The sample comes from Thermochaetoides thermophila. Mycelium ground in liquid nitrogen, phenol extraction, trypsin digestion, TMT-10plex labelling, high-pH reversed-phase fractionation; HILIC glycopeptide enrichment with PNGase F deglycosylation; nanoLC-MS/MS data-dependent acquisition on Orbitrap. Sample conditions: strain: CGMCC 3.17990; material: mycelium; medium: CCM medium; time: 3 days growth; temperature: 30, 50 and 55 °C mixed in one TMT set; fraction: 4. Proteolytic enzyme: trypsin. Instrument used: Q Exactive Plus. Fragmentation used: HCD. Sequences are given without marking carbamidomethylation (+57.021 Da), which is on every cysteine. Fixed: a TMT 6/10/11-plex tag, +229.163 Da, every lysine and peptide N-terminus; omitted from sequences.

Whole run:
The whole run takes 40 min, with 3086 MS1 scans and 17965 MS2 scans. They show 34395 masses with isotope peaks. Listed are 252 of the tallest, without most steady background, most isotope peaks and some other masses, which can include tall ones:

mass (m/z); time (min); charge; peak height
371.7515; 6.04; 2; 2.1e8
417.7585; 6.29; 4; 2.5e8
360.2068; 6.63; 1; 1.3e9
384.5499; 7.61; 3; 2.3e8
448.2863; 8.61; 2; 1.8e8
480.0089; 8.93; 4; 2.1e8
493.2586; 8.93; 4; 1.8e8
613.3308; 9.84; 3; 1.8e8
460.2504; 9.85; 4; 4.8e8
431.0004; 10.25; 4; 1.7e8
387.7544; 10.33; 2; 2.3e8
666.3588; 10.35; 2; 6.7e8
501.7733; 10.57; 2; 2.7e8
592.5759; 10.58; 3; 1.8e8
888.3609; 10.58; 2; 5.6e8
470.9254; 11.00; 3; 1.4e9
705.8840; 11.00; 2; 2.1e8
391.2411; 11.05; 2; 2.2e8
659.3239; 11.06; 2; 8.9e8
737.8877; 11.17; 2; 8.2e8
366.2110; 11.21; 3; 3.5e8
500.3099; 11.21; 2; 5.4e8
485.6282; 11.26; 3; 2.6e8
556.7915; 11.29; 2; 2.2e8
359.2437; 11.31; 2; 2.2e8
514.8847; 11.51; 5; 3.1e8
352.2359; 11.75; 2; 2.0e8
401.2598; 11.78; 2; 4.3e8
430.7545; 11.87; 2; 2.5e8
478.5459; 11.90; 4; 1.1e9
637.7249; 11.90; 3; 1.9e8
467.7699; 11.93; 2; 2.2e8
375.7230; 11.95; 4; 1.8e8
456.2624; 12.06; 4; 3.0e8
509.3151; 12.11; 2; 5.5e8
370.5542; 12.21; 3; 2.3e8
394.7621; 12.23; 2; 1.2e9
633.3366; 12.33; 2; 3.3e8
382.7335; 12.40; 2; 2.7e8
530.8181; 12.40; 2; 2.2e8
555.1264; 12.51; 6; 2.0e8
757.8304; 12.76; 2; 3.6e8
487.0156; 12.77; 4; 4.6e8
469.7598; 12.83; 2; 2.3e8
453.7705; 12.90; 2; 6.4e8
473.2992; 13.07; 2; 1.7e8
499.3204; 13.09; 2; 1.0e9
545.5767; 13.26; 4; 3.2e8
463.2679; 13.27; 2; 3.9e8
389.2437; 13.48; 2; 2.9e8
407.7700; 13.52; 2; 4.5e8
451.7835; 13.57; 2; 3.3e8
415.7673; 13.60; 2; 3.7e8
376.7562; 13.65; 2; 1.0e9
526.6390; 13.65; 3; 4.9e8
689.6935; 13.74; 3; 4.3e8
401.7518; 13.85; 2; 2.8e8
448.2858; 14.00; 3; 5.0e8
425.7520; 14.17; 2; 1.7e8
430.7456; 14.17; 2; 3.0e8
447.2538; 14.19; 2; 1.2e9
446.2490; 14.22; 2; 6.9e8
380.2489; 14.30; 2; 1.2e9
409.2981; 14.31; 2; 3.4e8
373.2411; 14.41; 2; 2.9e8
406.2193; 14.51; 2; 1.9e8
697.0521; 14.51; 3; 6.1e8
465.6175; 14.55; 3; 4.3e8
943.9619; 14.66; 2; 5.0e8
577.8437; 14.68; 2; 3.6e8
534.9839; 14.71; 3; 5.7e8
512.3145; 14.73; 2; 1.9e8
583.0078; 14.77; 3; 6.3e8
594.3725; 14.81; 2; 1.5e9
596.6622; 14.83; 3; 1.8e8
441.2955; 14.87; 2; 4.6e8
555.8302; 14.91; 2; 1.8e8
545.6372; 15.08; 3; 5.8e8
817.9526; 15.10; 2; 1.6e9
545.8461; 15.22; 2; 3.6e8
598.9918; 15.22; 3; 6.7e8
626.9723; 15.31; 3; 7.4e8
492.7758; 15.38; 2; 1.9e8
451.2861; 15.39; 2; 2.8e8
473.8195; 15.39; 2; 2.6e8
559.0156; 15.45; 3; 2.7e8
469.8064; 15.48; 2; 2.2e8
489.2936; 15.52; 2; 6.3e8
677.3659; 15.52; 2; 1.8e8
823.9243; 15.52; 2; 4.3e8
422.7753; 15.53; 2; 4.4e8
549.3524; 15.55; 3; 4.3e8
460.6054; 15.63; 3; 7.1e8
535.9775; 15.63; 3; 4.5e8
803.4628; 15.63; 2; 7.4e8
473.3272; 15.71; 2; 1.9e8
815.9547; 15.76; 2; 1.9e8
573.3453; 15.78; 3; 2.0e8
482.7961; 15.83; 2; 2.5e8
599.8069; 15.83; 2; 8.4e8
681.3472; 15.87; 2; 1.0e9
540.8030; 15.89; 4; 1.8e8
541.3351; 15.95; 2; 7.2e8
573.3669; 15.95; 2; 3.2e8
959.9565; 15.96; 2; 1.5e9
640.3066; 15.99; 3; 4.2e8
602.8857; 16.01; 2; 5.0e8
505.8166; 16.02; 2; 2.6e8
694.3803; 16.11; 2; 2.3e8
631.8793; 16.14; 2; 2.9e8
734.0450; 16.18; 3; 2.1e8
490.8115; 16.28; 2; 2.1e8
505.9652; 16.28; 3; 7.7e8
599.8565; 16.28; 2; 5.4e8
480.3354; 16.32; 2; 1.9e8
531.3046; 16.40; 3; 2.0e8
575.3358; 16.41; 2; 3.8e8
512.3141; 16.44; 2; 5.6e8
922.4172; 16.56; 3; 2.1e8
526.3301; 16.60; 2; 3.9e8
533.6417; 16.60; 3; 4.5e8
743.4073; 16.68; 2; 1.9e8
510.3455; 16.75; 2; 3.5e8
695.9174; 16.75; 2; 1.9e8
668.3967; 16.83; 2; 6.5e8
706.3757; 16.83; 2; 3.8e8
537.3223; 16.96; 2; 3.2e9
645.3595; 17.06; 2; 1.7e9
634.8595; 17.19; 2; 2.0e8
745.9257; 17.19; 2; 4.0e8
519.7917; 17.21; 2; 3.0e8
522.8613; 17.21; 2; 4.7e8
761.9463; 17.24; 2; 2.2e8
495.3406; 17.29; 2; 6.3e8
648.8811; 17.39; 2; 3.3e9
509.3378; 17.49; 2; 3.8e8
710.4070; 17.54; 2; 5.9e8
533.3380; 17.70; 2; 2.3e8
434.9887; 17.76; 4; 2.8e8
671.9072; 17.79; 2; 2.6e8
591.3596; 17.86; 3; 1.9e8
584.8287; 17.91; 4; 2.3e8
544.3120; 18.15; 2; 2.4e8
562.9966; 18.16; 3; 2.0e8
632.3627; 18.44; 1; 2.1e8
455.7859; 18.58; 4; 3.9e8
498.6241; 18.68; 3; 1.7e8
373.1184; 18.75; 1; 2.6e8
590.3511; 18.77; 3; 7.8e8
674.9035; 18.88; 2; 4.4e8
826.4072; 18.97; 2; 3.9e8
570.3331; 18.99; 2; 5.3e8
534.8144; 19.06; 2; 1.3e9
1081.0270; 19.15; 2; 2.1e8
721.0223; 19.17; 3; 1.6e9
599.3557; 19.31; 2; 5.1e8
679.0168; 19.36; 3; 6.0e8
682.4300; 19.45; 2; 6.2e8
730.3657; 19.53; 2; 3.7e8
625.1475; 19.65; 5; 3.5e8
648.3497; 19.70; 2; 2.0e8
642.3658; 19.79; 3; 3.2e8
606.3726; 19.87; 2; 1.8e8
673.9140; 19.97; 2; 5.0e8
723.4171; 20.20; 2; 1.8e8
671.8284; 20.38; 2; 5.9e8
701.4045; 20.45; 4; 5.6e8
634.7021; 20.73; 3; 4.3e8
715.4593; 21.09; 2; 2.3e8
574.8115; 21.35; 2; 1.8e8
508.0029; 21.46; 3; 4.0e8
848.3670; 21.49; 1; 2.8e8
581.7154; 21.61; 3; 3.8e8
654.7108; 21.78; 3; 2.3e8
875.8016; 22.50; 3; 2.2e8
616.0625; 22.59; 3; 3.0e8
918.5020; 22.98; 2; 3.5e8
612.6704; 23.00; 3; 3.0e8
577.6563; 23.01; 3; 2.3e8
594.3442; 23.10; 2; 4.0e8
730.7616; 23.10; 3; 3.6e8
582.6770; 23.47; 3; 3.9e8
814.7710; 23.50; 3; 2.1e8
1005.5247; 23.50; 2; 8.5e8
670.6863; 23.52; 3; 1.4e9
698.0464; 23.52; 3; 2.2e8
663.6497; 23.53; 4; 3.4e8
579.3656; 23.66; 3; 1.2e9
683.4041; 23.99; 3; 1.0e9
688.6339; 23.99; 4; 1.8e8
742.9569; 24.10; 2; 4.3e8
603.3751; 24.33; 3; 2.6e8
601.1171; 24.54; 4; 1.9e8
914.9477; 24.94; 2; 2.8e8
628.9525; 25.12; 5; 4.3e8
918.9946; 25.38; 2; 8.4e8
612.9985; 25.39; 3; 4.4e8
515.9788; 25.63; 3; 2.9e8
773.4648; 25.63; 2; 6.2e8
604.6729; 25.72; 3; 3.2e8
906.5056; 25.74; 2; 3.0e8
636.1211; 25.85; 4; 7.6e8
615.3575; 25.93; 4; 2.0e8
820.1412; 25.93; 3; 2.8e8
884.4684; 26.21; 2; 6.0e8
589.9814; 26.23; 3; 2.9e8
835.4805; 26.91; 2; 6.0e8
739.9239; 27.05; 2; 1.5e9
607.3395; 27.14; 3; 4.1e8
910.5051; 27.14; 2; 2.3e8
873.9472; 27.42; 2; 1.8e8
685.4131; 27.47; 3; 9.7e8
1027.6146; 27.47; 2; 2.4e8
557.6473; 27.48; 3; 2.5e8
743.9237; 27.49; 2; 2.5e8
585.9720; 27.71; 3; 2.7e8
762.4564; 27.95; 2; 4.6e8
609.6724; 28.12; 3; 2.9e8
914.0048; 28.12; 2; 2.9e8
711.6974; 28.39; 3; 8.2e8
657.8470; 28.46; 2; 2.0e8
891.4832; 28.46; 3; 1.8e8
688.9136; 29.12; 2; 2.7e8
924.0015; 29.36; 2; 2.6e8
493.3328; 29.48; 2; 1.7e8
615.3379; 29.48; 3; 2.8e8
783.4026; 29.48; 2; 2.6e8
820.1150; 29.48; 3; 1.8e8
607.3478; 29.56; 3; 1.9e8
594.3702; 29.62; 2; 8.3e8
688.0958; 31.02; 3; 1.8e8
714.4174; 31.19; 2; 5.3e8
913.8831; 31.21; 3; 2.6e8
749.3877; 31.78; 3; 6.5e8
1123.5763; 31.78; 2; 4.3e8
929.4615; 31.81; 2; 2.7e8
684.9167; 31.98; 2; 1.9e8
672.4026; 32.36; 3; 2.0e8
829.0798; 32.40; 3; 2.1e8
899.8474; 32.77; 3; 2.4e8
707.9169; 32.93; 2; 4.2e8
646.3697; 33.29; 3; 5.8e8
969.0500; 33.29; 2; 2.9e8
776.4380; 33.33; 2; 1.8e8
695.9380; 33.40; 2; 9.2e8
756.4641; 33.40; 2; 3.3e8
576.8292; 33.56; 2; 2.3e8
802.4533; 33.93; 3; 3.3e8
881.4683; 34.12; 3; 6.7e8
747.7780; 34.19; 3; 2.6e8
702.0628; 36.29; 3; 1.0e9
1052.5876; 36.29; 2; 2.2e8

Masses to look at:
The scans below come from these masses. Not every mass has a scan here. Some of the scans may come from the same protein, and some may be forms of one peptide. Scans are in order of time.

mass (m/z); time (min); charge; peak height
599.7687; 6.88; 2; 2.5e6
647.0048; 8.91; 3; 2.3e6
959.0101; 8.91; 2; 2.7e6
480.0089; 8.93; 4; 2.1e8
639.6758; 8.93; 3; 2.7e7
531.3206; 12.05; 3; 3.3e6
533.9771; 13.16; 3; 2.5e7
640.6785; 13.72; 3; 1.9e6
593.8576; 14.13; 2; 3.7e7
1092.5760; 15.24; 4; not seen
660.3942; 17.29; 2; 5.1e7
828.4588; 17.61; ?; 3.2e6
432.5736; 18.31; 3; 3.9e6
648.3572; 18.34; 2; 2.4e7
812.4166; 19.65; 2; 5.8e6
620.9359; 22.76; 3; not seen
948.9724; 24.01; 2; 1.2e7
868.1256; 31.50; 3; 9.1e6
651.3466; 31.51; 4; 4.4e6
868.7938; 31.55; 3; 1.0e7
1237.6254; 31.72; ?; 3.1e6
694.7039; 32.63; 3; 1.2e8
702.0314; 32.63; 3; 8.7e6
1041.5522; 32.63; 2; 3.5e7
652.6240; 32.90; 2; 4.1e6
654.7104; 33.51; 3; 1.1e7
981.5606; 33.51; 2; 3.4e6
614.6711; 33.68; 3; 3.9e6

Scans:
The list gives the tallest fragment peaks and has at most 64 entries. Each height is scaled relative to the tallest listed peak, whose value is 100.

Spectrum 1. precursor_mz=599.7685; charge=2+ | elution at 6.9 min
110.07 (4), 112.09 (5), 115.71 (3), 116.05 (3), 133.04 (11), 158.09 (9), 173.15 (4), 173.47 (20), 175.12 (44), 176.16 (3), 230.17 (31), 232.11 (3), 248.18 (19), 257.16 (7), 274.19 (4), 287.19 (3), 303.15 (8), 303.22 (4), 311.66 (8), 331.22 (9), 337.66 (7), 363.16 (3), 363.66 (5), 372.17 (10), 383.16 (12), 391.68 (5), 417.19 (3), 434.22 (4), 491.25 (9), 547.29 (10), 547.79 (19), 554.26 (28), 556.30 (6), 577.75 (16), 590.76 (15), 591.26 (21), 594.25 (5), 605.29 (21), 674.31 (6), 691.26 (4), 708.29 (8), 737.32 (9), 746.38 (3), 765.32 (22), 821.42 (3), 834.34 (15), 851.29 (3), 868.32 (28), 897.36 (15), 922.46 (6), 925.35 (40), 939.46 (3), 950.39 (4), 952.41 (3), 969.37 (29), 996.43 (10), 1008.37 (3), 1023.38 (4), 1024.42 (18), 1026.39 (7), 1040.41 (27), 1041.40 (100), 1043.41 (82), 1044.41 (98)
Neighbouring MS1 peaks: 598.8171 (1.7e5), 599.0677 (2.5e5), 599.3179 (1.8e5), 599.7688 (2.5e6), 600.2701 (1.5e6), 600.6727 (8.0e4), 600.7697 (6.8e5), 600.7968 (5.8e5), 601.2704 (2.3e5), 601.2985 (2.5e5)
Annotated peaks: 175.12 y1 +R, 274.19 y2 +V, 434.22 y3 +C, 594.25 y4 +C, 708.29 y5 +N, 868.32 y6 +C, 331.22 b1 +T, 491.25 b2 +C, 605.29 b3 +N, 765.32 b4 +C, 925.35 b5 +C, 1024.42 b6 +V, 158.09 y1-NH3, 257.16 y2-NH3, 417.19 y3-NH3, 691.26 y5-NH3, 851.29 y6-NH3, 303.22 a1, 737.32 a4, 897.36 a5, 996.43 a6, 590.76 parent-H2O++, 591.26 parent-NH3++, 112.09 imm(R-NH3), 133.04 imm(C(cam)), 230.17 intact tag
Top candidate: TCNCCVR
Confidence: 99%
Runners-up: -

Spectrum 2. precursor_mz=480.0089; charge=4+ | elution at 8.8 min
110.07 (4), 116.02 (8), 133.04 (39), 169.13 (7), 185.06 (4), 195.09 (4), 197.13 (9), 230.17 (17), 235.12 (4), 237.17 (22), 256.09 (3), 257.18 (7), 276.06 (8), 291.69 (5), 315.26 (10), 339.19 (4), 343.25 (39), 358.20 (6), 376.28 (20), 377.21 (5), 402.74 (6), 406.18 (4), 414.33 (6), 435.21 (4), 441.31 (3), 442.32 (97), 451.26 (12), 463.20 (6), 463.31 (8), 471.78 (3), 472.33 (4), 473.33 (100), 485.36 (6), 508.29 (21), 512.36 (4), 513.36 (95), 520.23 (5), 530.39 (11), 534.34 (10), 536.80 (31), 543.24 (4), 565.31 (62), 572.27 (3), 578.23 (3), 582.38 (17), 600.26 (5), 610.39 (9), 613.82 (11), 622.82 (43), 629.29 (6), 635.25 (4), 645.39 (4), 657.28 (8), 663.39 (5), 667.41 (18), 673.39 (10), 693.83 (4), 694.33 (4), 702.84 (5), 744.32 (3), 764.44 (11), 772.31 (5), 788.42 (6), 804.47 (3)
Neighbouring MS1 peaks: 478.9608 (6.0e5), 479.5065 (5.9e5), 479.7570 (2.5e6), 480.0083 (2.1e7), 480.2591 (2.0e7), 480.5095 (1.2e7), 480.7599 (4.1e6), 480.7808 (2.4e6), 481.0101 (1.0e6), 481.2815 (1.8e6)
Annotated peaks: 376.28 y1 +K, 473.33 y2 +P, 237.17 y2++, 610.39 y3 +H, 667.41 y4 +G, 804.47 y5 +H, 402.74 y5++, 451.26 y6++ +P, 508.29 y8++ +GG, 339.19 y8+++, 536.80 y9++ +G, 358.20 y9+++, 565.31 y10++ +G, 377.21 y10+++, 622.82 y11++ +D, 702.84 y12++ +C, 343.25 b1 +I, 442.32 b2 +V, 513.36 b3 +A, 673.39 b4 +C, 788.42 b5 +D, 613.82 y11-H2O++, 693.83 y12-H2O++, 694.33 y12-NH3++, 315.26 a1, 414.33 a2, 485.36 a3, 645.39 a4, 195.09 internal HG, 235.12 internal PH, 276.06 internal CD, 110.07 imm(H), 133.04 imm(C(cam)), 230.17 intact tag
Top candidate: IVACDGGGGPHGHPK
Confidence: 99%
Runners-up: -

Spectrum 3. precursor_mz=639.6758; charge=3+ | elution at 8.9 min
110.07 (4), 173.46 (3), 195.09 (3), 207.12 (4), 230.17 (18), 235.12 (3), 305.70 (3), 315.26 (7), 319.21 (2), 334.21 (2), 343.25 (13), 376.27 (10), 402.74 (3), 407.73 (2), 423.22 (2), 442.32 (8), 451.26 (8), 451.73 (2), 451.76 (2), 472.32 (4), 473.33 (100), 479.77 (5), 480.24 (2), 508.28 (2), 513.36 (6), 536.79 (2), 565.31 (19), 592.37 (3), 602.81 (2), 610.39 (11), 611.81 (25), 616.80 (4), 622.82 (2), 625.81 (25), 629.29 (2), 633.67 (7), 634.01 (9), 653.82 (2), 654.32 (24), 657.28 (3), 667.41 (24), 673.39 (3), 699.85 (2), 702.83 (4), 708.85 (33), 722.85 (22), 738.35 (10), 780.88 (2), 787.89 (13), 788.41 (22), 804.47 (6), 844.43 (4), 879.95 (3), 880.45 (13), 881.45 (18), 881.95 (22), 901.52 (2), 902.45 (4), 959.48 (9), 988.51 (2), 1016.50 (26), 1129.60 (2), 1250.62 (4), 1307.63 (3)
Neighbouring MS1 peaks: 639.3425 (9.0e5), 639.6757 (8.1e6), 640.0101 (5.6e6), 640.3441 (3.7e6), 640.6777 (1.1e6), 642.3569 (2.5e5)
The same neutral mass as scan 2, at another charge and at about the same time. The peaks in common include that scan's y5, y5++, y6++, y8++, y9++, y10++, y11++ and y12++.
Annotated peaks: 376.27 y1 +K, 473.33 y2 +P, 610.39 y3 +H, 305.70 y3++, 667.41 y4 +G, 334.21 y4++, 804.47 y5 +H, 402.74 y5++, 901.52 y6 +P, 451.26 y6++, 479.77 y7++ +G, 508.28 y8++ +G, 536.79 y9++ +G, 1129.60 y10 +G, 565.31 y10++, 622.82 y11++ +D, 702.83 y12++ +C, 738.35 y13++ +A, 787.89 y14++ +V, 343.25 b1 +I, 442.32 b2 +V, 513.36 b3 +A, 673.39 b4 +C, 788.41 b5 +D, 902.45 b7 +GG, 959.48 b8 +G, 1016.50 b9 +G, 1250.62 b11 +PH, 625.81 b11++, 1307.63 b12 +G, 654.32 b12++, 722.85 b13++ +H, 592.37 y3-H2O, 616.80 b11-H2O++, 315.26 a1, 988.51 a9, 633.67 parent-H2O+++, 634.01 parent-NH3+++, 195.09 internal HG, 207.12 internal PH-CO, 235.12 internal PH, 110.07 imm(H), 230.17 intact tag
Top candidate: IVACDGGGGPHGHPK
Confidence: 99%
Runners-up: -

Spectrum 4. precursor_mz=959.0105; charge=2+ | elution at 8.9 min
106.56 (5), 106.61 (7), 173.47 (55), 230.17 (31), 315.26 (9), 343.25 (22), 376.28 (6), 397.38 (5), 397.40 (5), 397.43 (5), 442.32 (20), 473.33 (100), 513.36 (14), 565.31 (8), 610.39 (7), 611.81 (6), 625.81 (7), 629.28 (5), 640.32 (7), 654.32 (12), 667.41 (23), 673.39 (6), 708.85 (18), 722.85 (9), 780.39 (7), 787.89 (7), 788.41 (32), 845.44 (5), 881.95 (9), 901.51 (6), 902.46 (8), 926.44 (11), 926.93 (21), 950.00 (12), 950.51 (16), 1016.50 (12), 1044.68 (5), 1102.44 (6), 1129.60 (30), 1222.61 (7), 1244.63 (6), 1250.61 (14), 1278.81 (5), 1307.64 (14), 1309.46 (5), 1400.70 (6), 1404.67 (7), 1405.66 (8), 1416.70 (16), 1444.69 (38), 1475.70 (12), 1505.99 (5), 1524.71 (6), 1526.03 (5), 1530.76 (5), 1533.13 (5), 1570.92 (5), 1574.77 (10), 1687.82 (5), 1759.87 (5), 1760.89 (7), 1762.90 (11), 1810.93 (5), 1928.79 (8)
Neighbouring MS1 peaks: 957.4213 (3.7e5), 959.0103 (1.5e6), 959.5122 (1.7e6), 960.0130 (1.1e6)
Same neutral mass as scan 2, in a different charge state and at about the same time. The peaks in common include scan 2's b3, b4, b5, y1, y2, y3, y4 and y10++.
Annotated peaks: 376.28 y1 +K, 473.33 y2 +P, 610.39 y3 +H, 667.41 y4 +G, 901.51 y6 +PH, 1129.60 y10, 565.31 y10++, 1244.63 y11 +D, 1404.67 y12 +C, 1475.70 y13 +A, 1574.77 y14 +V, 787.89 y14++, 343.25 b1 +I, 442.32 b2 +V, 513.36 b3 +A, 673.39 b4 +C, 788.41 b5 +D, 845.44 b6 +G, 902.46 b7 +G, 1016.50 b9 +GG, 1250.61 b11 +PH, 625.81 b11++, 1307.64 b12 +G, 654.32 b12++, 1444.69 b13 +H, 722.85 b13++, 315.26 a1, 1222.61 a11, 1416.70 a13, 950.00 parent-H2O++, 950.51 parent-NH3++, 230.17 intact tag, 1405.66 y12 isotope
Top candidate: IVACDGGGGPHGHPK
Confidence: 99%
Runners-up: -

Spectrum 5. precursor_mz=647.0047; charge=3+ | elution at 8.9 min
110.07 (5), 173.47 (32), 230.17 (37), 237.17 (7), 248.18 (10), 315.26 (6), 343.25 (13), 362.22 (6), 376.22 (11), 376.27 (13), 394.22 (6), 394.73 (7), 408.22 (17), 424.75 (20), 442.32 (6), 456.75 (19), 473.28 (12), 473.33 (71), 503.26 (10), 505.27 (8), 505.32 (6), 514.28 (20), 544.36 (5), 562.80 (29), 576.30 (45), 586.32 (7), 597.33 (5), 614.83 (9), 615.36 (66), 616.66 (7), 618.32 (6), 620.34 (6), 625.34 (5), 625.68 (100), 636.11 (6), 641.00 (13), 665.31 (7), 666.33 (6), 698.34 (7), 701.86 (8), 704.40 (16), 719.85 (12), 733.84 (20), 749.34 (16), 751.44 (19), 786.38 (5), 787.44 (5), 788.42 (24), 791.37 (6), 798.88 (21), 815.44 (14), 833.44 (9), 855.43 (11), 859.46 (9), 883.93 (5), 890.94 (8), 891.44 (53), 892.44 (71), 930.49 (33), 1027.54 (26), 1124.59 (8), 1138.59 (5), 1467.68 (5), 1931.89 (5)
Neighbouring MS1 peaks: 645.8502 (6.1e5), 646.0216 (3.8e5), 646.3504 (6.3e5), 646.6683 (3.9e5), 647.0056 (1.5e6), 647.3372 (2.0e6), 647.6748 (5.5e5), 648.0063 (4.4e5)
Annotated peaks: none made
Top candidate: unidentified

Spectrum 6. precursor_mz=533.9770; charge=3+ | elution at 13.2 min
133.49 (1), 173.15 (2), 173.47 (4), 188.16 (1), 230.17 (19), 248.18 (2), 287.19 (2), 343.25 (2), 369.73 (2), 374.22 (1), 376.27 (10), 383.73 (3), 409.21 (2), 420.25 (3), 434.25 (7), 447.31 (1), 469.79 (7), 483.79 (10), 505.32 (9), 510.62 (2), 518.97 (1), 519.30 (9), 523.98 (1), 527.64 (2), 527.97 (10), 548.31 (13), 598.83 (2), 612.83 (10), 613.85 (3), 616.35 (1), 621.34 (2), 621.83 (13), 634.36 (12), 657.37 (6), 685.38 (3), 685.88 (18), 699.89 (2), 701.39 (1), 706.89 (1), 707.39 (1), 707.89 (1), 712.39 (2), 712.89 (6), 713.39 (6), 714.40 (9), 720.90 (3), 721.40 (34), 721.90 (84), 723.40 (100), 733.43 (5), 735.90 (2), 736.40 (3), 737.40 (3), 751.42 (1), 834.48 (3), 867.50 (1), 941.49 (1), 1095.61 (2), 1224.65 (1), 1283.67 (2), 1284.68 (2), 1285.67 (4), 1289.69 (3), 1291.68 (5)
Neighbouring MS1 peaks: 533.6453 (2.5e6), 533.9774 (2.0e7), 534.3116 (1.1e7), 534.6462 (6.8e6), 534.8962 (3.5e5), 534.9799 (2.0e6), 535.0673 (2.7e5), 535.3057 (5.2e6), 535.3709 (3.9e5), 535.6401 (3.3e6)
Annotated peaks: 376.27 y1 +K, 505.32 y2 +E, 634.36 y3 +E, 733.43 y4 +V, 867.50 b3 +E[+21.9819]EK, 434.25 b3++, 483.79 b4++ +V, 1095.61 b5 +E, 548.31 b5++, 1224.65 b6 +E, 612.83 b6++, 616.35 y3-H2O, 527.97 parent-H2O+++, 230.17 intact tag
Top candidate: EEKVEEK and a sodium ion in place of a proton (+21.982 Da), position not fixed by the fragments
Confidence: 90%
Runners-up: -

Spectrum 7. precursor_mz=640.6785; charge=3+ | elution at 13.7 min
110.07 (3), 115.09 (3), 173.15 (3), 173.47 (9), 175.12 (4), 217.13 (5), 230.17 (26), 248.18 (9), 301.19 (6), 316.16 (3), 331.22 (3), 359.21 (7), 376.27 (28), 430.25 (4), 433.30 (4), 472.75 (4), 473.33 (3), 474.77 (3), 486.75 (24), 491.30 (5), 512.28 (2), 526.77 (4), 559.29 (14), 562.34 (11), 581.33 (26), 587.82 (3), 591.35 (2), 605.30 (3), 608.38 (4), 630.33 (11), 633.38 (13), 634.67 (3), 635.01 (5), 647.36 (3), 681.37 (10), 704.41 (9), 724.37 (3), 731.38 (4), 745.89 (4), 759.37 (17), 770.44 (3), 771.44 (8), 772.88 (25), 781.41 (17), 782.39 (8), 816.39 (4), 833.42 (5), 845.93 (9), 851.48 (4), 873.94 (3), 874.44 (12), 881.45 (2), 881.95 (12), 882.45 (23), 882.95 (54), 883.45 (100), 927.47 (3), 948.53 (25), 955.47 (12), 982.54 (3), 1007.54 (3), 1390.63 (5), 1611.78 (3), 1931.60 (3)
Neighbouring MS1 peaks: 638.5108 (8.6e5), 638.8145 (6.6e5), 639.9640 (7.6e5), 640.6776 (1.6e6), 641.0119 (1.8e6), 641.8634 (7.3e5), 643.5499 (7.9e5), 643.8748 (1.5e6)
Annotated peaks: 376.27 y1 +K, 491.30 y2 +D, 562.34 y3 +A, 633.38 y4 +A, 704.41 y5 +A, 851.48 y6 +F, 948.53 y7 +P, 474.77 y7++, 581.33 y9++ +GR, 681.37 y11++ +AE, 745.89 y12++ +E, 781.41 y13++ +A, 359.21 b1 +E, 430.25 b2 +A, 559.29 b3 +E, 630.33 b4 +A, 759.37 b5 +E, 816.39 b6 +G, 486.75 b7++ +R, 772.88 b13++, 955.47 b7-NH3, 526.77 b8-NH3++, 331.22 a1, 731.38 a5, 634.67 parent-H2O+++, 316.16 internal PFA, 230.17 intact tag, 635.01 parent-H2O+++ isotope
Top candidate: EAEAEGRPFAAADK
Confidence: 99%
Runners-up: -

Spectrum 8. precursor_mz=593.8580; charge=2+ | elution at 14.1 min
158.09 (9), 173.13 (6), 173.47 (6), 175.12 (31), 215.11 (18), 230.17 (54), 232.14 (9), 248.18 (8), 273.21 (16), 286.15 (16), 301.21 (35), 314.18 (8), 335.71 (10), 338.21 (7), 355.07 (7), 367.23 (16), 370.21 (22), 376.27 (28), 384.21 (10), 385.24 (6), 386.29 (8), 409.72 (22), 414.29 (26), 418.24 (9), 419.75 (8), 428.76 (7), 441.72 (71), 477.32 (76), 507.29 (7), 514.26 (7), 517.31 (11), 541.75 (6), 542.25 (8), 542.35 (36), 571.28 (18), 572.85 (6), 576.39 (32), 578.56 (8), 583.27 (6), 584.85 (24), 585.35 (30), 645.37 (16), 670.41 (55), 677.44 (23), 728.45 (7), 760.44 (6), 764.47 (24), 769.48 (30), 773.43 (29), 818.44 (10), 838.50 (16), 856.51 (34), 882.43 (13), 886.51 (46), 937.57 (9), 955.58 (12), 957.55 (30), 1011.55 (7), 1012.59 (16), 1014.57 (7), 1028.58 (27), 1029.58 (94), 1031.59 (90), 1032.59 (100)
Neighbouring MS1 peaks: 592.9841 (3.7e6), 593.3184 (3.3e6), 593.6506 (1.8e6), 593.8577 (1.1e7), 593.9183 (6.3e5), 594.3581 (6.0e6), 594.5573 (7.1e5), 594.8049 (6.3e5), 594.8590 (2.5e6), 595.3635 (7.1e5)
Annotated peaks: 175.12 y1 +R, 232.14 y2 +G, 418.24 y4 +SV, 517.31 y5 +V, 645.37 y6 +Q, 773.43 y7 +Q, 886.51 y8 +L, 301.21 b1 +A, 414.29 b2 +L, 542.35 b3 +Q, 670.41 b4 +Q, 769.48 b5 +V, 856.51 b6 +S, 955.58 b7 +V, 1012.59 b8 +G, 158.09 y1-NH3, 215.11 y2-NH3, 314.18 y3-NH3, 838.50 b6-H2O, 937.57 b7-H2O, 273.21 a1, 386.29 a2, 584.85 parent-H2O++, 585.35 parent-NH3++, 370.21 internal LQQ, 230.17 intact tag
Top candidate: ALQQVSVGR
Confidence: 99%
Runners-up: -

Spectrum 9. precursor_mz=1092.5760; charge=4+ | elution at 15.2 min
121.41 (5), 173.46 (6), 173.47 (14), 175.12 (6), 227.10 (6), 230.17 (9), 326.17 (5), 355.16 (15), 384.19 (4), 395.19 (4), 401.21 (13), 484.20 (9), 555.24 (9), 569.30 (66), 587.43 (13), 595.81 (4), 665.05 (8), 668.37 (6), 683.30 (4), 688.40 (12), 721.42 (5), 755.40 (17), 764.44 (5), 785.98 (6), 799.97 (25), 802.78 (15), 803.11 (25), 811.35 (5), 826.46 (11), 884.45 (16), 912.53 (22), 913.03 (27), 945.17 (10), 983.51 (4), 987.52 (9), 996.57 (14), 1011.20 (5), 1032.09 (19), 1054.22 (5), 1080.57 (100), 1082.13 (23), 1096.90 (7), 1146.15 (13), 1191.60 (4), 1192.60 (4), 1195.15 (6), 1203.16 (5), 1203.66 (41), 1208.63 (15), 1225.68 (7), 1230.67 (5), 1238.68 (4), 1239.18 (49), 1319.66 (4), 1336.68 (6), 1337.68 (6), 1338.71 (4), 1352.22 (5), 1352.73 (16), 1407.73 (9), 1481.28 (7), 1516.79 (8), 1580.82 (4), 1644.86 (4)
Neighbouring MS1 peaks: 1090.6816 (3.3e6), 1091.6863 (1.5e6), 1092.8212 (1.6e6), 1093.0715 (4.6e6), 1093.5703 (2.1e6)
Annotated peaks: 175.12 y1 +R, 401.21 y3 +PE, 569.30 y5 +PA, 668.37 y6 +V, 755.40 y7 +S, 884.45 y8 +E, 983.51 y9 +V, 1080.57 y10 +P, 1208.63 y11 +Q, 1336.68 y12 +Q, 1407.73 y13 +A, 587.43 b1 +K, 799.97 b8++, 912.53 b10++ +PQ, 996.57 b12++ +PA, 1032.09 b13++ +A, 688.40 b13+++, 721.42 b14+++ +V, 1146.15 b15++ +E, 764.44 b15+++, 1203.66 b16++ +D, 802.78 b16+++, 1239.18 b17++ +A, 826.46 b17+++, 1352.22 b19++ +PE, 987.52 b21+++ +QE, 1011.20 b22+++ +A, 384.19 y3-NH3, 1191.60 y11-NH3, 595.81 y11-H2O++, 1319.66 y12-NH3, 1195.15 b16-NH3++, 1230.67 b17-NH3++, 227.10 internal PE, 326.17 internal PVE, 355.16 internal PEQ, 395.19 internal PAPE, 484.20 internal PEQE, 555.24 internal PEQEA, 683.30 internal PEQEAQ, 230.17 intact tag, 803.11 b16+++ isotope, 913.03 b10++ isotope, 1192.60 y11-NH3 isotope, 1337.68 y12 isotope, 1352.73 b19++ isotope
Top candidate: KPEEANNKPQPAAVEDAPEQEAQQPVESVPAPER
Confidence: 99%
Runners-up: -

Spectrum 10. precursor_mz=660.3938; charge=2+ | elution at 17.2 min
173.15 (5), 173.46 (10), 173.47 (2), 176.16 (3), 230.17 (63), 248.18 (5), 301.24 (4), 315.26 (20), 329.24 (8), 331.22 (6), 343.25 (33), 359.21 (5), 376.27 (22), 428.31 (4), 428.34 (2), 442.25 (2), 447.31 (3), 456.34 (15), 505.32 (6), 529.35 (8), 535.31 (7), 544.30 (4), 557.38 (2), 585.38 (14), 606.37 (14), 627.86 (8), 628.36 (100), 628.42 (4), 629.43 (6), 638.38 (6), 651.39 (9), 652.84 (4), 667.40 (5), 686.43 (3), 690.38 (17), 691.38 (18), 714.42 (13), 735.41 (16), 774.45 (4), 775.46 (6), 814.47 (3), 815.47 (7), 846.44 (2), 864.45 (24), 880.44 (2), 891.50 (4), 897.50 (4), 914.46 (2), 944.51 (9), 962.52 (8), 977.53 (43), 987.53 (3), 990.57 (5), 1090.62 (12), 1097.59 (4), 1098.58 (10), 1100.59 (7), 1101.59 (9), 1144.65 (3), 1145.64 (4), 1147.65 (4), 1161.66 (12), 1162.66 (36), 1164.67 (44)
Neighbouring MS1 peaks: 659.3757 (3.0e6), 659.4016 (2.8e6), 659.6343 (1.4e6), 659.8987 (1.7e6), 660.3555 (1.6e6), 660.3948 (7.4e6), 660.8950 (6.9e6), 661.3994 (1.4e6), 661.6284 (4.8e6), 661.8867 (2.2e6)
Annotated peaks: 376.27 y1 +K, 505.32 y2 +E, 606.37 y3 +T, 735.41 y4 +E, 864.45 y5 +E, 977.53 y6 +I, 343.25 b1 +I, 456.34 b2 +I, 585.38 b3 +E, 714.42 b4 +E, 815.47 b5 +T, 944.51 b6 +E, 846.44 y5-H2O, 315.26 a1, 428.34 a2, 557.38 a3, 686.43 a4, 651.39 parent-H2O++, 230.17 intact tag
Top candidate: IIEETEK
Confidence: 85%
Runners-up: LLEETEK - 10%
These differ only by I and L, which have the same mass.

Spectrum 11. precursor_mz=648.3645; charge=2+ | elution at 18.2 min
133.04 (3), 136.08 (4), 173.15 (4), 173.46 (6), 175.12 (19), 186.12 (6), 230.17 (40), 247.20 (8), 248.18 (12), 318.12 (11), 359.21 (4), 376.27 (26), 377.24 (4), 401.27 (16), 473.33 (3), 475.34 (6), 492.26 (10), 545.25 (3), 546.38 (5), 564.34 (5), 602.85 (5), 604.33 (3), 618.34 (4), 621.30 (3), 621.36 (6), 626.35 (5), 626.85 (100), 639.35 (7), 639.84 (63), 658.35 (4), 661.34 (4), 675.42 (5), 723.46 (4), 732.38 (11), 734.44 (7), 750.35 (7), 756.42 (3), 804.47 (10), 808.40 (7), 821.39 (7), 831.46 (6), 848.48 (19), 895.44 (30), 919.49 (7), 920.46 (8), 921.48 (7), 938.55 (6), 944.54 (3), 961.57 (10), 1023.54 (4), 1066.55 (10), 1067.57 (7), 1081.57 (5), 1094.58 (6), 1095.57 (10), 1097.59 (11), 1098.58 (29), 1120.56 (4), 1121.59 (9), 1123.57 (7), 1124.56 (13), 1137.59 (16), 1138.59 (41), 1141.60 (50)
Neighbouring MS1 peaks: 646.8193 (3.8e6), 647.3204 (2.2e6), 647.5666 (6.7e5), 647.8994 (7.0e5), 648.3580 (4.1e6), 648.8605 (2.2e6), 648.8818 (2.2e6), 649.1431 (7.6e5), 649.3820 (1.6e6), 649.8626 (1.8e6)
Annotated peaks: 376.27 y1 +K, 475.34 y2 +V, 546.38 y3 +A, 675.42 y4 +E, 804.47 y5 +E, 919.49 y6 +D, 377.24 b1 +F, 492.26 b2 +D, 621.30 b3 +E, 750.35 b4 +E, 821.39 b5 +A, 920.46 b6 +V, 230.17 intact tag
Top candidate: FDEEAVK
Confidence: 99%
Runners-up: -

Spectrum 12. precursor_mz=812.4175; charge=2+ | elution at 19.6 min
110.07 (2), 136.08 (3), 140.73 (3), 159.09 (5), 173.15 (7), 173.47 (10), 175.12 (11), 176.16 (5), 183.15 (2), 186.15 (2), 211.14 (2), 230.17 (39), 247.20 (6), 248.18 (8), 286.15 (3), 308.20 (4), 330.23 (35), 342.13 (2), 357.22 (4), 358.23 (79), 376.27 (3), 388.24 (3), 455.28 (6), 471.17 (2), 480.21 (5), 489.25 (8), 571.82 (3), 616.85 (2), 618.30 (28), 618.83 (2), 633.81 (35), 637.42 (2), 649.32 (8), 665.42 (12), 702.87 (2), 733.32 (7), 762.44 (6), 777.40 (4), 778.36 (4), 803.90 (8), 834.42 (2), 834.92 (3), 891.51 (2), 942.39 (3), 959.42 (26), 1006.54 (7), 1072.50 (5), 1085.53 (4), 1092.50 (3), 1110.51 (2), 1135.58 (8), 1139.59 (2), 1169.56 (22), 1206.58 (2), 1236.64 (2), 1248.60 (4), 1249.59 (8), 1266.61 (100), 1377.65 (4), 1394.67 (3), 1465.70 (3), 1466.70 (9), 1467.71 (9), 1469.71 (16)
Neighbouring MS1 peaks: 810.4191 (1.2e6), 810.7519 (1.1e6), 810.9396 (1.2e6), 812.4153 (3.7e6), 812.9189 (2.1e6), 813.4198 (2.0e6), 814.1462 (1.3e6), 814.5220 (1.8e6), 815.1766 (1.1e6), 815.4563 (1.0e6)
Annotated peaks: 175.12 y1 +R, 489.25 y3 +WQ, 618.30 y4 +E, 733.32 y5 +D, 959.42 y7 +PE, 480.21 y7++, 1072.50 y8 +L, 1169.56 y9 +P, 1266.61 y10 +P, 633.81 y10++, 358.23 b1 +Q, 455.28 b2 +P, 665.42 b4 +PL, 891.51 b6 +PE, 1006.54 b7 +D, 1135.58 b8 +E, 286.15 y2-NH3, 942.39 y7-NH3, 1248.60 y10-H2O, 1249.59 y10-NH3, 330.23 a1, 637.42 a4, 803.90 parent-NH3++, 183.15 internal PL-CO, 211.14 internal PL, 308.20 internal PPL, 342.13 internal PED, 471.17 internal PEDE, 649.32 internal PPLPED, 159.09 imm(W), 230.17 intact tag
Top candidate: QPPLPEDEWQR
Confidence: 99%
Runners-up: -

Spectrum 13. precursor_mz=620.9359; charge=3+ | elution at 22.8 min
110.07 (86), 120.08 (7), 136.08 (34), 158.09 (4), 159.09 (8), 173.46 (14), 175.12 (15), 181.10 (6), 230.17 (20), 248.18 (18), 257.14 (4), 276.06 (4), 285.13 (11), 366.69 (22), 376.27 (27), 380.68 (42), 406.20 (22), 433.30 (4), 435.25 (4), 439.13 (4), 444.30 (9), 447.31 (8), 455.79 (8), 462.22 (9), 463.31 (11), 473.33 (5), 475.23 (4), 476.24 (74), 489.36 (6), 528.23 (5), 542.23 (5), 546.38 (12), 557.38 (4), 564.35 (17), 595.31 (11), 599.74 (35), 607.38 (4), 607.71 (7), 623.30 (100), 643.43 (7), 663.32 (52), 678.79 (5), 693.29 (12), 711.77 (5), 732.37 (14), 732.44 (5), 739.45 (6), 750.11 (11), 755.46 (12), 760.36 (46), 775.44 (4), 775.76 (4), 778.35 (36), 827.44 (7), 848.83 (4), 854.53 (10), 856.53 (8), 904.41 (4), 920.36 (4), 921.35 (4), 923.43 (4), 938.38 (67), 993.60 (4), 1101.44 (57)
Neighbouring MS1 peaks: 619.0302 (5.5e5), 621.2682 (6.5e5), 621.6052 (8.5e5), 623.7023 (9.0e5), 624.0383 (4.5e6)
Annotated peaks: 175.12 y1 +R, 406.20 y4 +GSS, 663.32 y6 +WA, 778.35 y7 +D, 938.38 y8 +C, 1101.44 y9 +Y, 693.29 y11++ +FH, 476.24 b2 +MD, 623.30 b3 +F, 760.36 b4 +H, 380.68 b4++, 923.43 b5 +Y, 462.22 b5++, 542.23 b6++ +C, 599.74 b7++ +D, 158.09 y1-NH3, 920.36 y8-H2O, 921.35 y8-NH3, 595.31 a3, 732.37 a4, 257.14 internal FH-CO, 276.06 internal CD, 285.13 internal FH, 439.13 internal YCD, 110.07 imm(H), 120.08 imm(F), 136.08 imm(Y), 159.09 imm(W), 230.17 intact tag
Top candidate: MDFHYCDWAGSSR
Confidence: 99%
Runners-up: -

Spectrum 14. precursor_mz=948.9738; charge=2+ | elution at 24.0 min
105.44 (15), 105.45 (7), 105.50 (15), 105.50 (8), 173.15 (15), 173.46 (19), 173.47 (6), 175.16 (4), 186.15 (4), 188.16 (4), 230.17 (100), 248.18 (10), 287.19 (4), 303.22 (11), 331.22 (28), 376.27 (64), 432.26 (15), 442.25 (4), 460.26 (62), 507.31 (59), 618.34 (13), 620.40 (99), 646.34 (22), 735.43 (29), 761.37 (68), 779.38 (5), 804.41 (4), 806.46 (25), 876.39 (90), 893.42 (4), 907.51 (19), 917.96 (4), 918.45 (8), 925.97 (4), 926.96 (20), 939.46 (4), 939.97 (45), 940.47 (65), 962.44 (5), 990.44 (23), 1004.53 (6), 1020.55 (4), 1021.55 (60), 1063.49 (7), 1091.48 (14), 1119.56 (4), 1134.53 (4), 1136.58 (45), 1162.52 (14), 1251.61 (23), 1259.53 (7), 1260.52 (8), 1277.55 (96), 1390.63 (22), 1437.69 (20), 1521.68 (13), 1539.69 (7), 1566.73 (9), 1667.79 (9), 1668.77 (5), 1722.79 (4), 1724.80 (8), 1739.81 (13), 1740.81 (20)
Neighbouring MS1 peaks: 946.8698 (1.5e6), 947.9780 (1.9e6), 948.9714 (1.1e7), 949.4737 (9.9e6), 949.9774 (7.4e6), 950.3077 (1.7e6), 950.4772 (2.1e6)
Annotated peaks: 376.27 y1 +K, 507.31 y2 +M, 620.40 y3 +I, 735.43 y4 +D, 806.46 y5 +A, 907.51 y6 +T, 1021.55 y7 +N, 1136.58 y8 +D, 1251.61 y9 +D, 1437.69 y10 +W, 1566.73 y11 +E, 331.22 b1 +T, 460.26 b2 +E, 646.34 b3 +W, 761.37 b4 +D, 876.39 b5 +D, 990.44 b6 +N, 1091.48 b7 +T, 1162.52 b8 +A, 1277.55 b9 +D, 1390.63 b10 +I, 1521.68 b11 +M, 1004.53 y7-NH3, 1119.56 y8-NH3, 442.25 b2-H2O, 1259.53 b9-H2O, 1260.52 b9-NH3, 303.22 a1, 432.26 a2, 618.34 a3, 962.44 a6, 1063.49 a7, 1134.53 a8, 939.97 parent-H2O++, 940.47 parent-NH3++, 230.17 intact tag
Top candidate: TEWDDNTADIMK
Confidence: 99%
Runners-up: -

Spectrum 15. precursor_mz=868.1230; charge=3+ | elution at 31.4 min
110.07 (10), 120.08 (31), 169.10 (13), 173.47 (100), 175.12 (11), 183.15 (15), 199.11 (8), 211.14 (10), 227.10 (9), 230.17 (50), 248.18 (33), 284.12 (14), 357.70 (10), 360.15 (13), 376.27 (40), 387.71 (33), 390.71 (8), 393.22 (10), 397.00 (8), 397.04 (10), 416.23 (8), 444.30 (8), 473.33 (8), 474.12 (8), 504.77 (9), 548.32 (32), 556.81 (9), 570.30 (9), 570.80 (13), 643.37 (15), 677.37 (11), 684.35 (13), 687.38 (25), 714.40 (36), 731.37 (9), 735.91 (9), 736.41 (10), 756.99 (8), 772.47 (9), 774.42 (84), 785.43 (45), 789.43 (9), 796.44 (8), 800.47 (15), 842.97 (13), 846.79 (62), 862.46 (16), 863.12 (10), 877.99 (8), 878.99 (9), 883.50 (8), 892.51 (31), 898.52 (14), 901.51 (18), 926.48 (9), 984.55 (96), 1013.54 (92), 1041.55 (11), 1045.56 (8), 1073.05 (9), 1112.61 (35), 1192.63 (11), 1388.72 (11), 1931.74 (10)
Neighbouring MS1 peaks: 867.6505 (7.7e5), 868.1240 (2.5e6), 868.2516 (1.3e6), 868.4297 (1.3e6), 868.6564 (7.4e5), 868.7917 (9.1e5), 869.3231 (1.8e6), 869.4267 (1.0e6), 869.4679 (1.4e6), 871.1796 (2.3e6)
Annotated peaks: 376.27 y1 +K, 548.32 y3 +GD, 677.37 y4 +E, 774.42 y5 +P, 387.71 y5++, 984.55 y7 +PL, 416.23 b2 +GE, 714.40 b6, 785.43 b7 +A, 898.52 b8 +L, 1013.54 b9 +D, 1112.61 b10 +V, 1388.72 b12 +FE, 183.15 internal PL-CO, 199.11 internal EP-CO, 211.14 internal PL, 227.10 internal EP, 284.12 internal PEG, 120.08 imm(F), 230.17 intact tag
Top candidate: GEIGGAALDVFETEPLPEGDK
Confidence: 99%
Runners-up: -

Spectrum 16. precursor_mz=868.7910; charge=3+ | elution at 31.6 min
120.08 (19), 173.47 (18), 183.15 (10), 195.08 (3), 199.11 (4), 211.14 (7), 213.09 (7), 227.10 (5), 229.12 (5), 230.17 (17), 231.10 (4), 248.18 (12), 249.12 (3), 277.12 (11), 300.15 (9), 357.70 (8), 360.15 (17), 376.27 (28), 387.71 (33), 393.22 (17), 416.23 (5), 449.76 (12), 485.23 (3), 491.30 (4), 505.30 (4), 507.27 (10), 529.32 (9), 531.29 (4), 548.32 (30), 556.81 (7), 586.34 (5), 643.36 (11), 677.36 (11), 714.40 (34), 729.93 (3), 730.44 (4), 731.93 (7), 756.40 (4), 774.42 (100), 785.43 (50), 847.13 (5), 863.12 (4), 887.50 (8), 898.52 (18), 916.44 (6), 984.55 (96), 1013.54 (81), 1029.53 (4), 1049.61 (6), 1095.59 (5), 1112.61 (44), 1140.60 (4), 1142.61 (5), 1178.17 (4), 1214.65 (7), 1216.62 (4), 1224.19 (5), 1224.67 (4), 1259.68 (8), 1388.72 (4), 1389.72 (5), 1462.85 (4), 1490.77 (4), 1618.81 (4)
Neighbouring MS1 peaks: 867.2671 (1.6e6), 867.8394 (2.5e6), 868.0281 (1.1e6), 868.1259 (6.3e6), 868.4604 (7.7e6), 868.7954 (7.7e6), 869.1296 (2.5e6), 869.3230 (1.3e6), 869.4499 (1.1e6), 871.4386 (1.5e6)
Annotated peaks: 376.27 y1 +K, 491.30 y2 +D, 548.32 y3 +G, 677.36 y4 +E, 774.42 y5 +P, 387.71 y5++, 887.50 y6 +L, 984.55 y7 +P, 1214.65 y9 +TE, 416.23 b2 +GE, 529.32 b3 +I, 586.34 b4 +G, 643.36 b5 +G, 714.40 b6 +A, 785.43 b7 +A, 898.52 b8 +L, 1013.54 b9 +D, 1112.61 b10 +V, 1259.68 b11 +F, 1388.72 b12 +E, 1618.81 b14 +TE, 756.40 y5-H2O, 1095.59 y8-H2O, 183.15 internal PL-CO, 199.11 internal EP-CO, 211.14 internal PL, 213.09 internal ET-H2O, 227.10 internal EP, 229.12 internal LD, 231.10 internal ET, 249.12 internal FE-CO, 277.12 internal FE, 300.15 internal EIG, 120.08 imm(F), 230.17 intact tag, 1389.72 b12 isotope
Top candidate: GEIGGAALDVFETEPLPEGDK at M+2
Confidence: 99%
Runners-up: -

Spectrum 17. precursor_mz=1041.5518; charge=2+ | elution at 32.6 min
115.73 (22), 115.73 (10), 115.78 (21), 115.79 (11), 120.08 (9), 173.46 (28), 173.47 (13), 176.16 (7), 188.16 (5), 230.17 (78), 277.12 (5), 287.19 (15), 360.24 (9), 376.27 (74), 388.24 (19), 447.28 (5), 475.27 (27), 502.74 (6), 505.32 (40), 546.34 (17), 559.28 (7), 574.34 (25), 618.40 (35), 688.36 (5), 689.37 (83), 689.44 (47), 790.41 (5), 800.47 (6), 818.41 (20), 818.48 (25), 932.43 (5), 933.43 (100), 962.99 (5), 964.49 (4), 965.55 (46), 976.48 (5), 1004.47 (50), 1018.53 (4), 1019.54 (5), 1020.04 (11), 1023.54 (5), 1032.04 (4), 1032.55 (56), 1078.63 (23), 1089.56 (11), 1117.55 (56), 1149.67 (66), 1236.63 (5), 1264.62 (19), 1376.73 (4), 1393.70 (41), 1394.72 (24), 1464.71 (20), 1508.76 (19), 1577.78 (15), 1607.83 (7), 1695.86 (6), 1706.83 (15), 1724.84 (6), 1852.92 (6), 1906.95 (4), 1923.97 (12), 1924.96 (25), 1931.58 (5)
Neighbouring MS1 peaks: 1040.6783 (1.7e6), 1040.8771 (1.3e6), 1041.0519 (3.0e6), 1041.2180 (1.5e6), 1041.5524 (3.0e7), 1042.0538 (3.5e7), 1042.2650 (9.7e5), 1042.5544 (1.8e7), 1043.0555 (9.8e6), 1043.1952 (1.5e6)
Annotated peaks: 376.27 y1 +K, 505.32 y2 +E, 618.40 y3 +L, 689.44 y4 +A, 818.48 y5 +E, 965.55 y6 +F, 1078.63 y7 +L, 1149.67 y8 +A, 1508.76 y11 +DED, 1607.83 y12 +V, 287.19 b1 +G, 388.24 b2 +T, 475.27 b3 +S, 574.34 b4 +V, 689.37 b5 +D, 818.41 b6 +E, 933.43 b7 +D, 1004.47 b8 +A, 1117.55 b9 +L, 1264.62 b10 +F, 1464.71 b12 +EA, 1577.78 b13 +L, 1706.83 b14 +E, 800.47 y5-H2O, 688.36 y10-H2O++, 360.24 a2, 447.28 a3, 546.34 a4, 790.41 a6, 976.48 a8, 1089.56 a9, 1236.63 a10, 1032.55 parent-H2O++, 277.12 internal FE, 120.08 imm(F), 230.17 intact tag
Top candidate: GTSVDEDALFEALEK
Confidence: 99%
Runners-up: -

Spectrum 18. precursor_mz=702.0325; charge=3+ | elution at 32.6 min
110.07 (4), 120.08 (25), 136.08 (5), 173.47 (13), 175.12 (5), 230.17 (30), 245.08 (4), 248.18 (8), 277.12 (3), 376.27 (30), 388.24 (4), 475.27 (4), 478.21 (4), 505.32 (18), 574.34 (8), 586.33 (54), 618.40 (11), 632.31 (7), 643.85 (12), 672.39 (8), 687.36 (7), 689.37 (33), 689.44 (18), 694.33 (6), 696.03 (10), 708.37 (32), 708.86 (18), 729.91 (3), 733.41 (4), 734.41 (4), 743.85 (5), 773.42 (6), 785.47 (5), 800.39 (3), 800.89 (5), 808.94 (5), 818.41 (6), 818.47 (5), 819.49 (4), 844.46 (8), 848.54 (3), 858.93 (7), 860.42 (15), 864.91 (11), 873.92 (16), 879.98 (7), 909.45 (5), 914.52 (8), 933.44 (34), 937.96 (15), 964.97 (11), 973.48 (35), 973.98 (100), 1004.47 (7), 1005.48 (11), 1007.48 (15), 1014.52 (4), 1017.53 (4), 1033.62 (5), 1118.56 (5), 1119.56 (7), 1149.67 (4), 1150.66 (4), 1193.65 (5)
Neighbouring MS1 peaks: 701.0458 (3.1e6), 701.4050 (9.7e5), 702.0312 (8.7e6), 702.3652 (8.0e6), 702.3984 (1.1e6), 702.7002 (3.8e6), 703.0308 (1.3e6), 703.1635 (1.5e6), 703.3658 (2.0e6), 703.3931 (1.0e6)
Compared with scan 17, the neutral mass is about 21.99 Da heavier. Shared peaks include scan 17's b5, b6, b7, b8, y1, y2, y3 and y4.
Annotated peaks: 376.27 y1 +K, 505.32 y2 +E, 618.40 y3 +L, 689.44 y4 +A, 586.33 y8++, 643.85 y9++ +D, 858.93 y13++, 909.45 y14++ +T, 388.24 b2 +GT, 475.27 b3 +S, 574.34 b4 +V, 689.37 b5 +D, 818.41 b6 +E, 933.44 b7 +D, 1004.47 b8 +A, 800.39 b6-H2O, 696.03 parent-H2O+++, 245.08 internal DE, 120.08 imm(F), 230.17 intact tag
Top candidate: GTSVDEDALFEALEK plus a sodium ion in place of a proton (+21.982 Da), site not determined
Confidence: 90%
Runners-up: -

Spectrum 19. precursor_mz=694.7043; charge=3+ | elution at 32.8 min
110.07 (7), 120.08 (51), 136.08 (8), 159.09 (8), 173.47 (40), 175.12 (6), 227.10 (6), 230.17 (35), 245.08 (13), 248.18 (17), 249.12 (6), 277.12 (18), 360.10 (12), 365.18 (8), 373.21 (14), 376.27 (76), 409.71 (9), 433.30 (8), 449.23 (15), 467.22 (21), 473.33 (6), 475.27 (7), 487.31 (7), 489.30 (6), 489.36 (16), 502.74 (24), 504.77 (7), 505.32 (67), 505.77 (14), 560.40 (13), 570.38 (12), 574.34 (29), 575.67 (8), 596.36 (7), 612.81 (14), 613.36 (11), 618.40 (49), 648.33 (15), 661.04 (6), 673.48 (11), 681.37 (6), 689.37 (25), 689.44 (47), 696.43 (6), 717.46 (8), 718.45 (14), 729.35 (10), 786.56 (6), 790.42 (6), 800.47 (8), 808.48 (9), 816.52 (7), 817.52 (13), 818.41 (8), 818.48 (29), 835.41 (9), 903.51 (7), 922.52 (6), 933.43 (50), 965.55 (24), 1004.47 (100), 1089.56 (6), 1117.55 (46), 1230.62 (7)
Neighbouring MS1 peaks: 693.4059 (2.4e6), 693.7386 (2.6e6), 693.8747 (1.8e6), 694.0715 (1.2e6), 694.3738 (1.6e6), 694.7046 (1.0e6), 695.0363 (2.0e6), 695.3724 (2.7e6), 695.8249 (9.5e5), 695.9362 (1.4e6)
The same neutral mass as scan 17, at another charge and at about the same time. Recurring here: that scan's b8, b9, y1, y2, y3, y4, y5 and y6.
Annotated peaks: 376.27 y1 +K, 505.32 y2 +E, 618.40 y3 +L, 689.44 y4 +A, 818.48 y5 +E, 965.55 y6 +F, 475.27 b3 +GTS, 574.34 b4 +V, 689.37 b5 +D, 818.41 b6 +E, 933.43 b7 +D, 1004.47 b8 +A, 1117.55 b9 +L, 487.31 y2-H2O, 800.47 y5-H2O, 1089.56 a9, 245.08 internal DE, 249.12 internal FE-CO, 277.12 internal FE, 360.10 internal DED, 120.08 imm(F), 230.17 intact tag
Top candidate: GTSVDEDALFEALEK
Confidence: 99%
Runners-up: -

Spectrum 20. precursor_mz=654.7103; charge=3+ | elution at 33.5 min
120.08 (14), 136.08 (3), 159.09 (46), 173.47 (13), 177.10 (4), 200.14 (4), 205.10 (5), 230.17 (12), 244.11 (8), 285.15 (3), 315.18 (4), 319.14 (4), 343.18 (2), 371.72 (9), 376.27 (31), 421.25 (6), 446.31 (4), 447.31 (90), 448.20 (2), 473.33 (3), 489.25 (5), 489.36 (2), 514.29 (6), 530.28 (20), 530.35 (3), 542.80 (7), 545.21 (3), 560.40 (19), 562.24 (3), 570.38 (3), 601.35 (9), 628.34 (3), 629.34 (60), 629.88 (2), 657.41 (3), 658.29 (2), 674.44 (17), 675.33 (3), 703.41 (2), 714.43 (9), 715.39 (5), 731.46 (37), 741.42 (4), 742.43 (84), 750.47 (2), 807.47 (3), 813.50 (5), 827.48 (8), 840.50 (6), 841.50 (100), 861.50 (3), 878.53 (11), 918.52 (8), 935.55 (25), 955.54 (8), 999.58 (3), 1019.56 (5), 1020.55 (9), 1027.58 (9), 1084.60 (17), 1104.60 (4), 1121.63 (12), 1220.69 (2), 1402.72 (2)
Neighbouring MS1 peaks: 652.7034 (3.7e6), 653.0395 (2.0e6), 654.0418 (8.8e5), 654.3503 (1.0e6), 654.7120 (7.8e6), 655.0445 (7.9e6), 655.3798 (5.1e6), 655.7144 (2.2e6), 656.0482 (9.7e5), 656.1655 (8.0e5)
Annotated peaks: 376.27 y1 +K, 447.31 y2 +A, 560.40 y3 +I, 674.44 y4 +N, 731.46 y5 +G, 878.53 y6 +F, 935.55 y7 +G, 1121.63 y8 +W, 1220.69 y9 +V, 530.28 b3 +DAN, 629.34 b4 +V, 742.43 b5 +L, 841.50 b6 +V, 1027.58 b7 +W, 1084.60 b8 +G, 1402.72 b11 +FGN, 657.41 y4-NH3, 714.43 y5-NH3, 861.50 y6-NH3, 918.52 y7-NH3, 1104.60 y8-NH3, 601.35 a4, 813.50 a6, 999.58 a7, 177.10 internal GF-CO, 205.10 internal GF, 244.11 internal WG, 285.15 internal ANV, 319.14 internal FGN, 343.18 internal VWG, 448.20 internal WGFG, 120.08 imm(F), 159.09 imm(W), 230.17 intact tag
Top candidate: DANVLVWGFGNIAK
Confidence: 99%
Runners-up: -

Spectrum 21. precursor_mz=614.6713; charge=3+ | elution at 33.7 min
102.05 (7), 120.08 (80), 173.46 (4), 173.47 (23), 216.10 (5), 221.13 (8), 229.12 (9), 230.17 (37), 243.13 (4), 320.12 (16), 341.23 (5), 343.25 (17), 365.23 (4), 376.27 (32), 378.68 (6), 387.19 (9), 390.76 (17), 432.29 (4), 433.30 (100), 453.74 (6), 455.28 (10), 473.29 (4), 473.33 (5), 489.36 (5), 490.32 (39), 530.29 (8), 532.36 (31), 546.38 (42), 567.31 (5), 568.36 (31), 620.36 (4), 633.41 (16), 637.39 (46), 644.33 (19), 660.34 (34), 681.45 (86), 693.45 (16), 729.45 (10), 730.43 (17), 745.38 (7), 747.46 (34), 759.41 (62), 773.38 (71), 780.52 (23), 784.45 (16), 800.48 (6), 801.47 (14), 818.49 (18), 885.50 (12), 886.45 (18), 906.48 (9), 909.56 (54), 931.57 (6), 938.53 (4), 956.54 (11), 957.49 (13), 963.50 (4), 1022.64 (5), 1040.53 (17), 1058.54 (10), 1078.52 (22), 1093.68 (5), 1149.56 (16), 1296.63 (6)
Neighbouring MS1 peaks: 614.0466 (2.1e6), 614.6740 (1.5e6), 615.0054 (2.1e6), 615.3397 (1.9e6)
Annotated peaks: 376.27 y1 +K, 637.39 y3 +NF, 963.50 b8, 620.36 y3-NH3, 102.05 imm(E), 120.08 imm(F), 230.17 intact tag
Top candidate: SNSSSIASLENFK
Confidence: 75%
Runners-up: SNSSSIASLEFNK - 10%
The peaks leave doubt about the order of one residue pair.

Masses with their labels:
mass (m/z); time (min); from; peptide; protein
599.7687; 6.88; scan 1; TCNCCVR; Zinc-binding domain-containing protein (G0SE85)
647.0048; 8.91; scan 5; unknown; -
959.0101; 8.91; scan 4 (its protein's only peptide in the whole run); IVACDGGGGPHGHPK; NADH-ubiquinone oxidoreductase-like protein (G0S6J1) (rests on one peptide)
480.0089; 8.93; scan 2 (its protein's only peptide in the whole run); IVACDGGGGPHGHPK; NADH-ubiquinone oxidoreductase-like protein (G0S6J1) (rests on one peptide)
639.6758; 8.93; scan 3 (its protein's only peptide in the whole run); IVACDGGGGPHGHPK; NADH-ubiquinone oxidoreductase-like protein (G0S6J1) (rests on one peptide)
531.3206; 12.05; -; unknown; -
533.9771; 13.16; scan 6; EEKVEEK, carrying a sodium ion in place of a proton (+21.982 Da) at an undetermined site; Zinc-binding domain-containing protein (G0SE85)
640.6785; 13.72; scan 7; EAEAEGRPFAAADK; AP-1 complex subunit mu-1-like protein (G0SD26)
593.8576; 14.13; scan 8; ALQQVSVGR; Large ribosomal subunit protein mL43 (G0S614)
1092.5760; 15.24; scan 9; KPEEANNKPQPAAVEDAPEQEAQQPVESVPAPER; Zinc-binding domain-containing protein (G0SE85)
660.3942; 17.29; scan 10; IIEETEK; Large ribosomal subunit protein mL38 (G0S7V2)
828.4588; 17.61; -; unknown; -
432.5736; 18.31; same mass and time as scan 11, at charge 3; FDEEAVK; AP-1 complex subunit mu-1-like protein (G0SD26)
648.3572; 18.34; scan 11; FDEEAVK; AP-1 complex subunit mu-1-like protein (G0SD26)
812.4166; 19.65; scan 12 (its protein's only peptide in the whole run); QPPLPEDEWQR; Eukaryotic translation initiation factor 3 subunit H (G0S4M8) (rests on one peptide)
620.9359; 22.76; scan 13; MDFHYCDWAGSSR; Large ribosomal subunit protein mL43 (G0S614)
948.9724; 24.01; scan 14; TEWDDNTADIMK; Large ribosomal subunit protein mL38 (G0S7V2)
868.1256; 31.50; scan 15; GEIGGAALDVFETEPLPEGDK; D-isomer specific 2-hydroxyacid dehydrogenase NAD-binding domain-containing protein (G0SEP8)
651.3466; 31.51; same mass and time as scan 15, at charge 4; GEIGGAALDVFETEPLPEGDK; D-isomer specific 2-hydroxyacid dehydrogenase NAD-binding domain-containing protein (G0SEP8)
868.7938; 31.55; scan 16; GEIGGAALDVFETEPLPEGDK at M+2; D-isomer specific 2-hydroxyacid dehydrogenase NAD-binding domain-containing protein (G0SEP8)
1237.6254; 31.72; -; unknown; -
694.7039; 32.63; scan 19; GTSVDEDALFEALEK; D-isomer specific 2-hydroxyacid dehydrogenase NAD-binding domain-containing protein (G0SEP8)
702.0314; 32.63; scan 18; GTSVDEDALFEALEK and a sodium ion in place of a proton (+21.982 Da), position not fixed by the fragments; D-isomer specific 2-hydroxyacid dehydrogenase NAD-binding domain-containing protein (G0SEP8)
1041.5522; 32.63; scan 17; GTSVDEDALFEALEK; D-isomer specific 2-hydroxyacid dehydrogenase NAD-binding domain-containing protein (G0SEP8)
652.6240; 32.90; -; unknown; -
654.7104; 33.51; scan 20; DANVLVWGFGNIAK; D-isomer specific 2-hydroxyacid dehydrogenase NAD-binding domain-containing protein (G0SEP8)
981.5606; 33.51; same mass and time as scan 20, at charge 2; DANVLVWGFGNIAK; D-isomer specific 2-hydroxyacid dehydrogenase NAD-binding domain-containing protein (G0SEP8)
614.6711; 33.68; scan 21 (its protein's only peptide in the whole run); SNSSSIASLENFK (uncertain); Hyaluronan/mRNA-binding protein domain-containing protein (G0SEB7), if the peptide is right (rests on one peptide)

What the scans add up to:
- Scans 1, 6 and 9: 3 peptides of Zinc-binding domain-containing protein (CTHT_0062850, G0SE85, Chaetomium thermophilum). These scans cover residues 99-132, 336-342 and 594-600 of its 854 residues.
- Scans 7 and 11: 2 peptides of AP-1 complex subunit mu-1-like protein (CTHT_0050570, G0SD26, Chaetomium thermophilum). These scans cover residues 427-440 and 524-530 of its 836 residues.
- Scans 8 and 13: 2 peptides of Large ribosomal subunit protein mL43 (CTHT_0025660, G0S614, Chaetomium thermophilum). These scans cover residues 5-13 and 26-38 of its 137 residues.
- Scans 10 and 14: 2 peptides of Large ribosomal subunit protein mL38 (CTHT_0028920, G0S7V2, Chaetomium thermophilum). These scans cover residues 140-146 and 433-444 of its 499 residues.
- Scans 15, 16, 17, 18, 19 and 20: 3 peptides of D-isomer specific 2-hydroxyacid dehydrogenase NAD-binding domain-containing protein (CTHT_0064520, G0SEP8, Chaetomium thermophilum). These scans cover residues 148-161 and 239-274 of its 316 residues.